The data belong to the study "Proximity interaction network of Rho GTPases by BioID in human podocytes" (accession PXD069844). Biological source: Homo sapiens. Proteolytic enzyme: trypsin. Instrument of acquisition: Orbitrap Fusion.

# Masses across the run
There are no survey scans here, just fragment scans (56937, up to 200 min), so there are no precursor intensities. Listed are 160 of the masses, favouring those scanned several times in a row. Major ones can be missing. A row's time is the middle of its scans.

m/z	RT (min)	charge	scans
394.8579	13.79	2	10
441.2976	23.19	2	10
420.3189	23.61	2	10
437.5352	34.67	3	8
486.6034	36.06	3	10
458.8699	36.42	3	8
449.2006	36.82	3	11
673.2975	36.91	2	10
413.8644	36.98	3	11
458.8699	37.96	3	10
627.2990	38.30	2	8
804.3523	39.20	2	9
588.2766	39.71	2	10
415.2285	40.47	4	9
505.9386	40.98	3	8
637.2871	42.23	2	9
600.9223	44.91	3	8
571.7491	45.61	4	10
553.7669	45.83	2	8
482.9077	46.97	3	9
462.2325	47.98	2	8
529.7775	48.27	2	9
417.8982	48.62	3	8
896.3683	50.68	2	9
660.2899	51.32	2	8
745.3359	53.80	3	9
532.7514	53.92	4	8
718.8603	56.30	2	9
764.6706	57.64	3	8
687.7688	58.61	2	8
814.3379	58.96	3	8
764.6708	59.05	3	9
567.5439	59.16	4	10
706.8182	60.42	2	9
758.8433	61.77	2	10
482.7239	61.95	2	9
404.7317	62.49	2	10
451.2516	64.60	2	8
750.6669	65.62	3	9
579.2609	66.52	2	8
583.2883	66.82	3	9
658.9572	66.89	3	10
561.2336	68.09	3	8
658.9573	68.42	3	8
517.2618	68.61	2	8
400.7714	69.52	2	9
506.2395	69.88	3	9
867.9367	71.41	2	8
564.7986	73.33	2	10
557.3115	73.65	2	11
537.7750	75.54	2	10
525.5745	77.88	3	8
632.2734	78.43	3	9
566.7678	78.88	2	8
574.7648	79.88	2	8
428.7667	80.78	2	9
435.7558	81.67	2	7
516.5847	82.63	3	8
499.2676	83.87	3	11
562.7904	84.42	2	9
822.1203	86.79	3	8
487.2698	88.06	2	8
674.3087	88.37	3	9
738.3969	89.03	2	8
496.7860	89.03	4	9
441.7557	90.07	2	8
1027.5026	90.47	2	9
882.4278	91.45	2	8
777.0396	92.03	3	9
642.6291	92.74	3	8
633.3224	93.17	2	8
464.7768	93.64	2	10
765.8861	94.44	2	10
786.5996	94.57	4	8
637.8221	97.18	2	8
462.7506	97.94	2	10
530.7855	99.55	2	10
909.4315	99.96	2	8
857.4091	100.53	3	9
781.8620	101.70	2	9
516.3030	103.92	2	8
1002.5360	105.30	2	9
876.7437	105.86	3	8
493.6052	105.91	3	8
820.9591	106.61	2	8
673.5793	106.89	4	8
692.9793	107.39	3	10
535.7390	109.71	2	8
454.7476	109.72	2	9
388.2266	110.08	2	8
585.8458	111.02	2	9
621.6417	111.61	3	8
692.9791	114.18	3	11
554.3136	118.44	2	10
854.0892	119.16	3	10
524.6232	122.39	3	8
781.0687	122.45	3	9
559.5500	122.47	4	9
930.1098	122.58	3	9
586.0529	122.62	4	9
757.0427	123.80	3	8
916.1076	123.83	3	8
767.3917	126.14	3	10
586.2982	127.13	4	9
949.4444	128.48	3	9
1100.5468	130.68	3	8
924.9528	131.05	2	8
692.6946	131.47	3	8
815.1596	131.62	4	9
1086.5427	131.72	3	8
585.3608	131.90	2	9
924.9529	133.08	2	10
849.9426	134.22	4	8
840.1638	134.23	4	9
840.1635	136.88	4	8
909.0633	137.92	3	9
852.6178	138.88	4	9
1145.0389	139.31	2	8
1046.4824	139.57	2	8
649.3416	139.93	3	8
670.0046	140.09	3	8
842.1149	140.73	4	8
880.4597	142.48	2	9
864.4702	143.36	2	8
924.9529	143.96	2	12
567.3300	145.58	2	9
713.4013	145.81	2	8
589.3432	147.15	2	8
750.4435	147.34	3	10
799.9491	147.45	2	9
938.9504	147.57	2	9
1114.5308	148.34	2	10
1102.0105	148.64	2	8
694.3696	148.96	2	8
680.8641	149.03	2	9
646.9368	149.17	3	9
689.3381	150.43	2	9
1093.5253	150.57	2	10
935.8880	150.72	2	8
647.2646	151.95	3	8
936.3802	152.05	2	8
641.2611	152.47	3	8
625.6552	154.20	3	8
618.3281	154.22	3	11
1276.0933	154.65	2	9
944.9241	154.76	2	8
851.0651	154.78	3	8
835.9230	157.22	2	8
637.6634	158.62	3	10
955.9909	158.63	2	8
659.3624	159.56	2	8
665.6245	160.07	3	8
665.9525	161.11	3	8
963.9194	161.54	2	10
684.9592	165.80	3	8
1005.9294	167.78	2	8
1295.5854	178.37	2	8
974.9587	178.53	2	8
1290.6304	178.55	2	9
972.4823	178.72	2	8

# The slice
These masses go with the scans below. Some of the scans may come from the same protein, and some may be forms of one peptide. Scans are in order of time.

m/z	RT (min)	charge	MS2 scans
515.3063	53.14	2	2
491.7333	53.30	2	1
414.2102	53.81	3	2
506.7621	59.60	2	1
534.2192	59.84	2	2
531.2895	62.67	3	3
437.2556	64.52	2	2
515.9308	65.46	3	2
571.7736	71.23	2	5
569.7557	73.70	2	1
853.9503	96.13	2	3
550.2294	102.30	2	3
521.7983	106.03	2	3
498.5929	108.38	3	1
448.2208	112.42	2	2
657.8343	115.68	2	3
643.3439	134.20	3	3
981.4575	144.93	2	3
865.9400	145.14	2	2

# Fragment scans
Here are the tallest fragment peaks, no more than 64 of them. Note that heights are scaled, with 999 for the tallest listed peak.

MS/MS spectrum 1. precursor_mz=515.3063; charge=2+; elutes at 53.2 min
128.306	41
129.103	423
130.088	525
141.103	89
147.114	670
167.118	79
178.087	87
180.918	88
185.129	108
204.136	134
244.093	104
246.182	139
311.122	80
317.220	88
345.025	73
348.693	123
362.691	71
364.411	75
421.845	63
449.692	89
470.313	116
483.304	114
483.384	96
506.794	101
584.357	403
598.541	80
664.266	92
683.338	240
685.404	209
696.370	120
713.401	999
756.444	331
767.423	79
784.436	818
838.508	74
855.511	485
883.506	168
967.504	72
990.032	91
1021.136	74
Proposed peptide: RLTVNEAVK (prob. 0.99)
From: Plectin (PLEC, Q15149)
Interpreted peaks: {"y_1-H2O": 129.103, "y_1-NH3": 130.088, "y_1": 147.114, "internal NE": 244.093, "y_2": 246.182, "y_3": 317.220, "b_6-NH3++": 348.693, "b_4": 470.313, "parent-NH3++": 506.794, "b_5": 584.357, "a_6": 685.404, "b_6-NH3": 696.370, "b_6": 713.401, "a_7": 756.444, "b_7": 784.436, "a_8": 855.511, "b_8": 883.506}

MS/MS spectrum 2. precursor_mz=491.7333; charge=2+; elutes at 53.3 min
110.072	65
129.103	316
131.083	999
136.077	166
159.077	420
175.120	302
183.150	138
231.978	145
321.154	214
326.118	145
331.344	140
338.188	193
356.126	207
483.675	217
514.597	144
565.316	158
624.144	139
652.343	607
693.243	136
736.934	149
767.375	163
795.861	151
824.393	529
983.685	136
Proposed peptide: SAGDSNIYR (prob. 0.99)
From: Isoform 3 of Actin-binding LIM protein 3 (ABLIM3, O94929-3)
Interpreted peaks: {"a_2": 131.083, "imm Y": 136.077, "b_2": 159.077, "y_1": 175.120, "y_2-NH3": 321.154, "y_2": 338.188, "y_4": 565.316, "y_5": 652.343, "y_6": 767.375, "y_7": 824.393}

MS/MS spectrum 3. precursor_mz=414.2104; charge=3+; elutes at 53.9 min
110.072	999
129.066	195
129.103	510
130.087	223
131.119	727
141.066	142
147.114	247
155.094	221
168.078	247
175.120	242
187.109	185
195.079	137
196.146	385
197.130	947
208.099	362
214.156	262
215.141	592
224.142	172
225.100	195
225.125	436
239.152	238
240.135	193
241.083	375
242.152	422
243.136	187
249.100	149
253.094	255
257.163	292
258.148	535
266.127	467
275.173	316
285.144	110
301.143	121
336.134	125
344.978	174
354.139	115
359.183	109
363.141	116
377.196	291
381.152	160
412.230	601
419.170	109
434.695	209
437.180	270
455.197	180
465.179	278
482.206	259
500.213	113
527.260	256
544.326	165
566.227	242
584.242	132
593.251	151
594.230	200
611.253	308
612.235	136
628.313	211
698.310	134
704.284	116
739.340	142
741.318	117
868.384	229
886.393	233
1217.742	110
Proposed peptide: LQLEETDHQK (prob. 0.99)
From: Plectin (PLEC, Q15149)
Interpreted peaks: {"imm H": 110.072, "y_1-H2O": 129.103, "y_1-NH3": 130.087, "y_1": 147.114, "a_2": 214.156, "b_2-H2O": 224.142, "b_2-NH3": 225.125, "b_2": 242.152, "y_2-H2O": 257.163, "y_2-NH3": 258.148, "y_2": 275.173, "internal DHQ": 381.152, "y_3": 412.230, "y_7-H2O++": 434.695, "y_4": 527.260, "y_5": 628.313, "y_6-H2O": 739.340, "y_7-H2O": 868.384, "y_7": 886.393}

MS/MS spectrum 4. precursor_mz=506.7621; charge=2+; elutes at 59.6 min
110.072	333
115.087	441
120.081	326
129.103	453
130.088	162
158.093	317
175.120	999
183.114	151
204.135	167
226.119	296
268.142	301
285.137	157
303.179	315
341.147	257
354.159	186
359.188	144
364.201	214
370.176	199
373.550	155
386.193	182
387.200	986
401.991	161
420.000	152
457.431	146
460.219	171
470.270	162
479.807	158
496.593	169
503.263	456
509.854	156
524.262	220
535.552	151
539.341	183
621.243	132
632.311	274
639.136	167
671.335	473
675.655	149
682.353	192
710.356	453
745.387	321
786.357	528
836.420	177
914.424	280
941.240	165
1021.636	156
Proposed peptide: (-17.03)-QRLEAEAGR (prob. 0.99)
From: Plectin (PLEC, Q15149)
Interpreted peaks: {"y_1-NH3": 158.093, "y_1": 175.120, "b_2": 268.142, "y_3": 303.179, "b_3-NH3": 364.201, "y_5": 503.263, "a_6": 682.353, "b_6": 710.356, "y_7": 745.387}

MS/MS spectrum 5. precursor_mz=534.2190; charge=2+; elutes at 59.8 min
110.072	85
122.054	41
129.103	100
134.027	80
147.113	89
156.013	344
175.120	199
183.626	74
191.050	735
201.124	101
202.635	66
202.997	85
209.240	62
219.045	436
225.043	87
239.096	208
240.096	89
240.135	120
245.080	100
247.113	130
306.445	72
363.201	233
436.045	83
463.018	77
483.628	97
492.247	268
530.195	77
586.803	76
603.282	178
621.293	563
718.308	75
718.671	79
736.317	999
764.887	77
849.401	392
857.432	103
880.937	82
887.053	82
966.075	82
Proposed peptide: GC(+58.01)LDEETSR (prob. 0.99)
From: Plectin (PLEC, Q15149)
Interpreted peaks: {"y_1": 175.120, "a_2": 191.050, "b_2": 219.045, "internal DE": 245.080, "y_3": 363.201, "y_4": 492.247, "y_5-H2O": 603.282, "y_5": 621.293, "y_6-H2O": 718.308, "y_6": 736.317, "y_7": 849.401}

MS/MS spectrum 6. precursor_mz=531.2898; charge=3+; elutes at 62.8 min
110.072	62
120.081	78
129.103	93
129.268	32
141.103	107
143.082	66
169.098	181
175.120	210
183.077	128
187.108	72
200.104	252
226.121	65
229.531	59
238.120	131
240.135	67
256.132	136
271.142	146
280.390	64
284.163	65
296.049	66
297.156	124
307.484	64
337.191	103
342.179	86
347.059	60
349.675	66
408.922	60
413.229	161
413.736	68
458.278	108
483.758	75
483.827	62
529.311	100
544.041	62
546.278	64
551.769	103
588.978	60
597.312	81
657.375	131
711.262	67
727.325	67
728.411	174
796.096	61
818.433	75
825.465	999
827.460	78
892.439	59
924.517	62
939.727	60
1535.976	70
Proposed peptide: AQAAAPASVPAQAPK(+58.01)R (prob. 0.75)
From: Large ribosomal subunit protein eL29 (RPL29, P47914), if the peptide is right
Interpreted peaks: {"internal AP-CO": 141.103, "internal AA": 143.082, "internal AP": 169.098, "y_1": 175.120, "b_2-NH3": 183.077, "internal SV": 187.108, "b_2": 200.104, "internal PAS-H2O": 238.120, "internal AAP": 240.135, "internal PAS": 256.132, "b_3": 271.142, "internal PK(+58.01)": 284.163, "internal PAQ": 297.156, "b_4": 342.179, "y_7++": 413.229, "y_3": 458.278, "y_4": 529.311, "y_5": 657.375, "y_6": 728.411, "y_7": 825.465}

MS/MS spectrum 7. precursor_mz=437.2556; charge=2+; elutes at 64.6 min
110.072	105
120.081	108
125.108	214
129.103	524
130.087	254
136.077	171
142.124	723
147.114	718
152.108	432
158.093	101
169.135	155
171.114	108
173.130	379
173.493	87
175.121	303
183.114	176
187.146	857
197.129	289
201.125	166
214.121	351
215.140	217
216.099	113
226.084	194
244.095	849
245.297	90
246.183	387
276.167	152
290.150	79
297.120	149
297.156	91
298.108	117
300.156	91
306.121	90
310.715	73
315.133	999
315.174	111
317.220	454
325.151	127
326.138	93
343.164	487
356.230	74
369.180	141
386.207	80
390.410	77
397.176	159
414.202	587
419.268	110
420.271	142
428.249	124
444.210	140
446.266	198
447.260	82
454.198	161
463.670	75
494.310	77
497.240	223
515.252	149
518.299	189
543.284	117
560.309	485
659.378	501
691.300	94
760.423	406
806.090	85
Compared with scan 1, the neutral mass is about 156.10 Da lighter. Recurring here: scan 1's y_1, y_2 and y_3. Shifted by that mass: scan 1's b_5 to 428.249 (b_4 here).
Proposed peptide: LTVNEAVK (prob. 0.99)
From: Plectin (PLEC, Q15149)
Interpreted peaks: {"y_1-H2O": 129.103, "y_1-NH3": 130.087, "y_1": 147.114, "a_2": 187.146, "b_2-H2O": 197.129, "b_2": 215.140, "y_2": 246.183, "internal NEA-H2O": 297.120, "internal EAV": 300.156, "internal NEA": 315.133, "y_3": 317.220, "internal VNE-H2O": 325.151, "internal VNE": 343.164, "internal VNEA": 414.202, "b_4": 428.249, "internal TVNE": 444.210, "y_4": 446.266, "y_5-NH3": 543.284, "y_5": 560.309, "y_6": 659.378, "y_7": 760.423}

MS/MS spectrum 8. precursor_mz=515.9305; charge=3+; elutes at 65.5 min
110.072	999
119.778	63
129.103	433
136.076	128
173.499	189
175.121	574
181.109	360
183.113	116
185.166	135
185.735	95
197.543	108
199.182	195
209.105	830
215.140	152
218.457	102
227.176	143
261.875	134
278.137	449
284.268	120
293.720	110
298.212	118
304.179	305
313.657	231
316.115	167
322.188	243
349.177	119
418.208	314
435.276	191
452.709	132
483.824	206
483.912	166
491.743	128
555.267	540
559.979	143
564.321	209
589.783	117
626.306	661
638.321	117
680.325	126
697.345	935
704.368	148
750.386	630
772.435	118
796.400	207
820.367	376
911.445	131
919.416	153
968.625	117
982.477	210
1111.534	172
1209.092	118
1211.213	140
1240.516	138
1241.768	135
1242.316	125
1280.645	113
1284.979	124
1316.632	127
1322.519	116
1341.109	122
Proposed peptide: HALLEADVAAHQDR (prob. 0.99)
From: Spectrin alpha chain, non-erythrocytic 1 (SPTAN1, Q13813)
Interpreted peaks: {"imm H": 110.072, "y_1": 175.121, "a_2": 181.109, "internal LL-CO": 199.182, "b_2": 209.105, "internal LL": 227.176, "y_4++": 278.137, "b_3-H2O": 304.179, "y_5++": 313.657, "internal EAD": 316.115, "b_3": 322.188, "y_6++": 349.177, "y_3": 418.208, "b_4": 435.276, "y_9++": 491.743, "y_4": 555.267, "b_5": 564.321, "y_5": 626.306, "y_6": 697.345, "b_7": 750.386, "y_8": 911.445, "y_9": 982.477, "y_10": 1111.534}

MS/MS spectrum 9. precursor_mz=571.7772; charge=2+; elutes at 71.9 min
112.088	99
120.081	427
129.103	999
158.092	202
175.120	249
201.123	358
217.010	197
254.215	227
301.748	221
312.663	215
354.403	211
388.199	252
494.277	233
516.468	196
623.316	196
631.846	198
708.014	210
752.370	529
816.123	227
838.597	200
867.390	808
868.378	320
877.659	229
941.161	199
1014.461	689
Proposed peptide: KFDEEFTAR (prob. 0.99)
From: Protein diaphanous homolog 2 (DIAPH2, O60879)
Interpreted peaks: {"imm R-NH3": 112.088, "imm F": 120.081, "y_1-NH3": 158.092, "y_1": 175.120, "y_4": 494.277, "y_5": 623.316, "y_6": 752.370, "y_7": 867.390, "y_8": 1014.461}

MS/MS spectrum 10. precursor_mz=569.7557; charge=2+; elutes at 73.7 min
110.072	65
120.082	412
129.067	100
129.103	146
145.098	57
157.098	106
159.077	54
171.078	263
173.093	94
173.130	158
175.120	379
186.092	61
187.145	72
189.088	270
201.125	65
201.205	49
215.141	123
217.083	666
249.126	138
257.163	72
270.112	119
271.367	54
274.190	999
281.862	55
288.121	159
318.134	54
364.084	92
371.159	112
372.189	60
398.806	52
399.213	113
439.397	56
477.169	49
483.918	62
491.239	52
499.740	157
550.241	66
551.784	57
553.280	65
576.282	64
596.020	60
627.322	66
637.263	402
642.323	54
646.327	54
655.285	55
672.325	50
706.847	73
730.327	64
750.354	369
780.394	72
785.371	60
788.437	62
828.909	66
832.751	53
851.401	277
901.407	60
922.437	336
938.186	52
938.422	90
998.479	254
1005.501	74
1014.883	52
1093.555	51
Proposed peptide: TDATLSC(+58.01)DVR (prob. 0.99)
From: Nectin-2 (NECTIN2, Q92692)
Interpreted peaks: {"internal AT-CO": 145.098, "internal AT": 173.093, "internal LS-CO": 173.130, "y_1": 175.120, "internal TL-CO": 187.145, "a_2": 189.088, "internal LS": 201.125, "internal TL": 215.141, "b_2": 217.083, "y_2-NH3": 257.163, "b_3-H2O": 270.112, "y_2": 274.190, "b_3": 288.121, "internal SC(+58.01)D": 364.084, "b_4-H2O": 371.159, "y_3-NH3": 372.189, "internal LSC(+58.01)D": 477.169, "y_5": 637.263, "y_6": 750.354, "y_7": 851.401, "y_8": 922.437}

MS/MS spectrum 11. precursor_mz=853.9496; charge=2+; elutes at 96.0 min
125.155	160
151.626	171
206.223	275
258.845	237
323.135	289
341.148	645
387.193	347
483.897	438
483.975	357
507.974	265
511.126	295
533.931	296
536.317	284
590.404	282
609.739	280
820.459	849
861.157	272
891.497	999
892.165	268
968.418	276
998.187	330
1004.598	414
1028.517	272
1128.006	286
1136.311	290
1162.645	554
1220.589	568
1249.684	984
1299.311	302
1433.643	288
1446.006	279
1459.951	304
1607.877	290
Proposed peptide: ETQVSGTLAGTVTVTSR (prob. 0.90)
From: Nectin-2 (NECTIN2, Q92692)
Interpreted peaks: {"b_3-H2O": 341.148, "y_8": 820.459, "y_9": 891.497, "y_12": 1162.645, "y_13": 1249.684}

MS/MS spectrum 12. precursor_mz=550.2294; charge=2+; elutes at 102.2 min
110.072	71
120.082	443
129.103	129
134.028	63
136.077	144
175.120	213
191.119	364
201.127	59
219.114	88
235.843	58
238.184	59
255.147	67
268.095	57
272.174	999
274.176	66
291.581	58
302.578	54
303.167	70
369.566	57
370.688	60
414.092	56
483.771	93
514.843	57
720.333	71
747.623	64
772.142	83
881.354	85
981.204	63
Proposed peptide: AFC(+58.01)GFEDPR (prob. 0.99)
From: Plectin (PLEC, Q15149)
Interpreted peaks: {"imm F": 120.082, "y_1": 175.120, "a_2": 191.119, "b_2": 219.114, "y_2-NH3": 255.147, "y_2": 272.174, "y_6": 720.333, "y_7": 881.354}

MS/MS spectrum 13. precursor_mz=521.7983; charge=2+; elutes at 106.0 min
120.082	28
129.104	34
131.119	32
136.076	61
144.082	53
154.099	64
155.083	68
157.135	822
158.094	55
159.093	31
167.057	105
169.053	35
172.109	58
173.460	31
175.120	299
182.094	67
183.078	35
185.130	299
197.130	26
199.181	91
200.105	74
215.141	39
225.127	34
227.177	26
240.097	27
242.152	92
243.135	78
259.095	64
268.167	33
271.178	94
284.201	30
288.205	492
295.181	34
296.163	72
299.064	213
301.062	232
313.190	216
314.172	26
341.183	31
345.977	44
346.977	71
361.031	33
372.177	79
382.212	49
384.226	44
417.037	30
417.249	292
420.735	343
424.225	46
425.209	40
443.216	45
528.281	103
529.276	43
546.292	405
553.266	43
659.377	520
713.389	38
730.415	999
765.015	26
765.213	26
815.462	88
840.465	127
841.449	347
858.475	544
Proposed peptide: ALQALEELR (prob. 0.99)
From: Plectin (PLEC, Q15149)
Interpreted peaks: {"a_2": 157.135, "y_1-NH3": 158.094, "internal QA-CO": 172.109, "y_1": 175.120, "b_2": 185.130, "internal QA": 200.105, "internal LE-CO": 215.141, "internal LE-H2O": 225.127, "internal LQ": 242.152, "internal LE": 243.135, "internal EE": 259.095, "y_2-NH3": 271.178, "y_2": 288.205, "b_3-H2O": 295.181, "b_3-NH3": 296.163, "b_3": 313.190, "internal ALE": 314.172, "internal LEE": 372.177, "b_4": 384.226, "y_3": 417.249, "y_7-H2O++": 420.735, "internal ALEE": 443.216, "y_4-H2O": 528.281, "y_4": 546.292, "y_5": 659.377, "y_6-NH3": 713.389, "y_6": 730.415, "y_7-H2O": 840.465, "y_7-NH3": 841.449, "y_7": 858.475}

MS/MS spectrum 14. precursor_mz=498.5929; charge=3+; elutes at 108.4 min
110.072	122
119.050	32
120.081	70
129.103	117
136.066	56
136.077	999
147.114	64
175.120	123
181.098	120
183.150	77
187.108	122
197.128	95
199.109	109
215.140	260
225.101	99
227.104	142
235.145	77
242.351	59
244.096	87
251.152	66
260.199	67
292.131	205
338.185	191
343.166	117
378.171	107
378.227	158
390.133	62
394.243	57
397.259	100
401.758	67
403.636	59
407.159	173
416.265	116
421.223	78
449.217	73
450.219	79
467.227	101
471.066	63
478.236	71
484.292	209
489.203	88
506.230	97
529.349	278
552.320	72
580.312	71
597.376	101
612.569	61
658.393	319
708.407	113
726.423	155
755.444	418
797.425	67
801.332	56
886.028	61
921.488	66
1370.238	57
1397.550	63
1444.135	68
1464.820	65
Proposed peptide: YQDVYVELSHIK (prob. 0.99)
From: TRIO and F-actin-binding protein (TRIOBP, Q9H2D6)
Interpreted peaks: {"imm H": 110.072, "y_1-H2O": 129.103, "imm Y": 136.077, "y_1": 147.114, "y_2": 260.199, "b_2": 292.131, "internal LSH": 338.185, "internal QDV": 343.166, "internal DVY": 378.171, "b_3-NH3": 390.133, "y_3": 397.259, "b_3": 407.159, "internal ELSH": 467.227, "a_4": 478.236, "y_4": 484.292, "b_4-NH3": 489.203, "b_4": 506.230, "y_5": 597.376, "y_6-H2O": 708.407, "y_6": 726.423}

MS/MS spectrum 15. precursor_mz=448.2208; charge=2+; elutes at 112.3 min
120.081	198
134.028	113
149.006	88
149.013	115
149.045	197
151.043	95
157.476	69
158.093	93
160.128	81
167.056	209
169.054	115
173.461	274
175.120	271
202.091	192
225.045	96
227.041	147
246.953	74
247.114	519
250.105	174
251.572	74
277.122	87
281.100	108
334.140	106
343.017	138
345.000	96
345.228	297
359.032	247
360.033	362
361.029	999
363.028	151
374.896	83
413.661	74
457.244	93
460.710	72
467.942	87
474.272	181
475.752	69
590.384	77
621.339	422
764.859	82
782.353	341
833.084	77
Proposed peptide: LC(+58.01)FEGLR (prob. 0.99)
From: Plectin (PLEC, Q15149)
Interpreted peaks: {"imm F": 120.081, "y_1-NH3": 158.093, "y_1": 175.120, "a_2": 247.114, "internal FEG": 334.140, "y_3": 345.228, "y_4-NH3": 457.244, "y_4": 474.272, "y_5": 621.339, "y_6": 782.353}

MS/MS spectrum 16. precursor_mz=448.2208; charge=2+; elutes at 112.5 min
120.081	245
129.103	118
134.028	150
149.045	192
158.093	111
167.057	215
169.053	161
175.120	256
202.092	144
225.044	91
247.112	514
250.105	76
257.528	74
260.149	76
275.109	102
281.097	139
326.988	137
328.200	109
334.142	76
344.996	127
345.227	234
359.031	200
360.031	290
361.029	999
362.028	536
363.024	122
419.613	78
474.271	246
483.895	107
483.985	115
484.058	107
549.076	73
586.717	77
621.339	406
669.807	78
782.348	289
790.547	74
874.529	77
Same precursor as scan 15 and at about the same time. Shared peaks include that scan's y_1, y_3, y_4, y_5 and y_6.
Proposed peptide: LC(+58.01)FEGLR (prob. 0.99)
From: Plectin (PLEC, Q15149)
Interpreted peaks: {"imm F": 120.081, "y_1-NH3": 158.093, "y_1": 175.120, "a_2": 247.112, "b_2": 275.109, "y_3-NH3": 328.200, "internal FEG": 334.142, "y_3": 345.227, "y_4": 474.271, "y_5": 621.339, "y_6": 782.348}

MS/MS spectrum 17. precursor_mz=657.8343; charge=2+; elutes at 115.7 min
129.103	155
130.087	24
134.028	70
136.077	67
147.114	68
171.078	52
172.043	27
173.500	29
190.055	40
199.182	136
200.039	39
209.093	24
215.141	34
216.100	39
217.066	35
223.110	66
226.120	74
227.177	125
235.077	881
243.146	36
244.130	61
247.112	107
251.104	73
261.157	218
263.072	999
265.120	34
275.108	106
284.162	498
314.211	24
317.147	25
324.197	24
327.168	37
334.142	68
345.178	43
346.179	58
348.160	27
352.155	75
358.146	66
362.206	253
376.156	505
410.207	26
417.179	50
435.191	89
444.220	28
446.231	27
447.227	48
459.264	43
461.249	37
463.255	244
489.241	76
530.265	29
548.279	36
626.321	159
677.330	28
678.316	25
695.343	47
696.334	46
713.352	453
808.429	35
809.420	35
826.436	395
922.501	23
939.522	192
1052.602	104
Proposed peptide: TC(+58.01)LLISYTTNK (prob. 0.99)
From: Cell division control protein 42 homolog (CDC42, P60953)
Interpreted peaks: {"y_1-H2O": 129.103, "y_1-NH3": 130.087, "imm Y": 136.077, "y_1": 147.114, "internal LL-CO": 199.182, "internal TN": 216.100, "internal SY-CO": 223.110, "internal LL": 227.177, "a_2": 235.077, "y_2-H2O": 243.146, "y_2-NH3": 244.130, "internal C(+58.01)L-CO": 247.112, "internal SY": 251.104, "y_2": 261.157, "b_2": 263.072, "internal YT": 265.120, "internal C(+58.01)L": 275.108, "internal LIS": 314.211, "internal TTN": 317.147, "internal SYT-H2O": 334.142, "y_3-NH3": 345.178, "a_3": 348.160, "internal SYT": 352.155, "b_3-H2O": 358.146, "y_3": 362.206, "b_3": 376.156, "y_4-NH3": 446.231, "a_4": 461.249, "y_4": 463.255, "b_4": 489.241, "y_5": 626.321, "y_6-H2O": 695.343, "y_6": 713.352, "y_7-H2O": 808.429, "y_7": 826.436, "y_8-NH3": 922.501, "y_8": 939.522, "y_9": 1052.602}

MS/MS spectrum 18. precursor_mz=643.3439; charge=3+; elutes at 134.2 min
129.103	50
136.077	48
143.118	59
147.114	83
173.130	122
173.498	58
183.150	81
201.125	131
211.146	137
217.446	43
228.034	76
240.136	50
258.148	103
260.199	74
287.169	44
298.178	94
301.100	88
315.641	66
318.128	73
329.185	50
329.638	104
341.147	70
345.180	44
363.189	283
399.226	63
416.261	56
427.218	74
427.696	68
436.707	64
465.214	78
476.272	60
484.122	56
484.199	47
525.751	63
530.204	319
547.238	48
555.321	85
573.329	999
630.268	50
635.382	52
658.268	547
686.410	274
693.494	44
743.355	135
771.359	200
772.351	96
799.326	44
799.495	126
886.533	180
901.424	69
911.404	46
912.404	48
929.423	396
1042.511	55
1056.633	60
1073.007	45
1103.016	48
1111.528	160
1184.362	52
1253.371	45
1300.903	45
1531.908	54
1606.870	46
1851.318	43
Proposed peptide: C(+58.01)RPDQLTGLSLLPLSEK (prob. 0.99)
From: Plectin (PLEC, Q15149)
Interpreted peaks: {"y_1-H2O": 129.103, "y_1": 147.114, "internal LS-CO": 173.130, "internal LP-CO": 183.150, "internal LS": 201.125, "internal LP": 211.146, "y_2-H2O": 258.148, "y_5++": 287.169, "internal PLS": 298.178, "b_2-NH3": 301.100, "b_2": 318.128, "b_5++": 329.638, "internal PDQ": 341.147, "y_3-H2O": 345.180, "y_3": 363.189, "b_7-H2O++": 427.696, "b_7++": 436.707, "b_8++": 465.214, "y_4": 476.272, "b_4": 530.204, "y_5-H2O": 555.321, "y_5": 573.329, "a_5": 630.268, "b_5": 658.268, "y_6": 686.410, "a_6": 743.355, "b_6": 771.359, "y_7": 799.495, "y_8": 886.533, "a_8": 901.424, "b_8-H2O": 911.404, "b_8-NH3": 912.404, "b_8": 929.423, "b_9": 1042.511, "y_10": 1056.633, "b_10-H2O": 1111.528}

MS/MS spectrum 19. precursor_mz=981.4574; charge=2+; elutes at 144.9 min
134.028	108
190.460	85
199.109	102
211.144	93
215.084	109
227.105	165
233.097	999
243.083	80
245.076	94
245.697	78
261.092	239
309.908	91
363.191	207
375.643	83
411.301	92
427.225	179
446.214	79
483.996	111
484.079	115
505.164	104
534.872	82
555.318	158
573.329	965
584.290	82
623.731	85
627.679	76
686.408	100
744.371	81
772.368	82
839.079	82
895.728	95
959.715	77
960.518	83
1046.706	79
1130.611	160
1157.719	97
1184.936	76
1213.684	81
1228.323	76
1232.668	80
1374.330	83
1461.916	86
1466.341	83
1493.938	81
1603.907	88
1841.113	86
Proposed peptide: C(+58.01)VEDPETGLC(+58.01)LLPLTDK (prob. 0.90)
From: Plectin (PLEC, Q15149)
Interpreted peaks: {"a_1": 134.028, "internal PE-CO": 199.109, "internal LP": 211.144, "internal PE": 227.105, "a_2": 233.097, "b_2-H2O": 243.083, "b_2": 261.092, "y_3": 363.191, "internal PLTD": 427.225, "b_4": 505.164, "y_5-H2O": 555.318, "y_5": 573.329, "y_6": 686.408, "y_8": 960.518, "y_10": 1130.611}

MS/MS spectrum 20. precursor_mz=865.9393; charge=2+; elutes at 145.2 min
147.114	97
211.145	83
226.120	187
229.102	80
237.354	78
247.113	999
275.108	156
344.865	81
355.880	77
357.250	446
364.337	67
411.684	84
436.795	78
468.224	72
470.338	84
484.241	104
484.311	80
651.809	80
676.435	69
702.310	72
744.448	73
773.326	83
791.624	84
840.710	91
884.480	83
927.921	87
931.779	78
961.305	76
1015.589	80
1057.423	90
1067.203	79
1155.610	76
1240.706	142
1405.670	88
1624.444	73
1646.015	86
Proposed peptide: C(+58.01)ITDPQTGLC(+58.01)LLPLK (prob. 0.90)
From: Plectin (PLEC, Q15149)
Interpreted peaks: {"y_1": 147.114, "internal LP": 211.145, "internal PQ": 226.120, "a_2": 247.113, "b_2": 275.108, "y_3": 357.250, "y_4": 470.338, "y_9": 1015.589, "y_11": 1240.706}

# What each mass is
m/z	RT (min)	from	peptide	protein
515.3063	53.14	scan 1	RLTVNEAVK	PLEC
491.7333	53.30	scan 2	SAGDSNIYR	ABLIM3
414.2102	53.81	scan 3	LQLEETDHQK	PLEC
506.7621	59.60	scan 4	(-17.03)-QRLEAEAGR	PLEC
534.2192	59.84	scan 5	GC(+58.01)LDEETSR	PLEC
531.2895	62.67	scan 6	AQAAAPASVPAQAPK(+58.01)R (uncertain)	RPL29, if the peptide is right
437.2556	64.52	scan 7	LTVNEAVK	PLEC
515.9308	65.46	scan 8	HALLEADVAAHQDR	SPTAN1
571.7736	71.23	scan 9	KFDEEFTAR	DIAPH2
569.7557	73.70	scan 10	TDATLSC(+58.01)DVR	NECTIN2
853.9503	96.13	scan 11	ETQVSGTLAGTVTVTSR	NECTIN2
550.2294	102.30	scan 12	AFC(+58.01)GFEDPR	PLEC
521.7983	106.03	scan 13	ALQALEELR	PLEC
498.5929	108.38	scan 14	YQDVYVELSHIK	TRIOBP
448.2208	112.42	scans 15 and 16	LC(+58.01)FEGLR	PLEC
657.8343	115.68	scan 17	TC(+58.01)LLISYTTNK	CDC42
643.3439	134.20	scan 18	C(+58.01)RPDQLTGLSLLPLSEK	PLEC
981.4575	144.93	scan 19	C(+58.01)VEDPETGLC(+58.01)LLPLTDK	PLEC
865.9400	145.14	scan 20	C(+58.01)ITDPQTGLC(+58.01)LLPLK	PLEC

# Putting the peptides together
- Scans 1, 3, 4, 5, 7, 12, 13, 15, 16, 18, 19 and 20: 11 peptides of Plectin (PLEC, Q15149). These scans cover residues 1671-1679, 1924-1932, 2330-2339, 2884-2892, 3008-3024, 3109-3115, 3298-3306, 3336-3352, 4245-4259 and 4492-4500 of its 4684 residues.
- Scans 10 and 11: 2 peptides of Nectin-2 (NECTIN2, Q92692). These scans cover residues 206-222 and 277-286 of its 538 residues.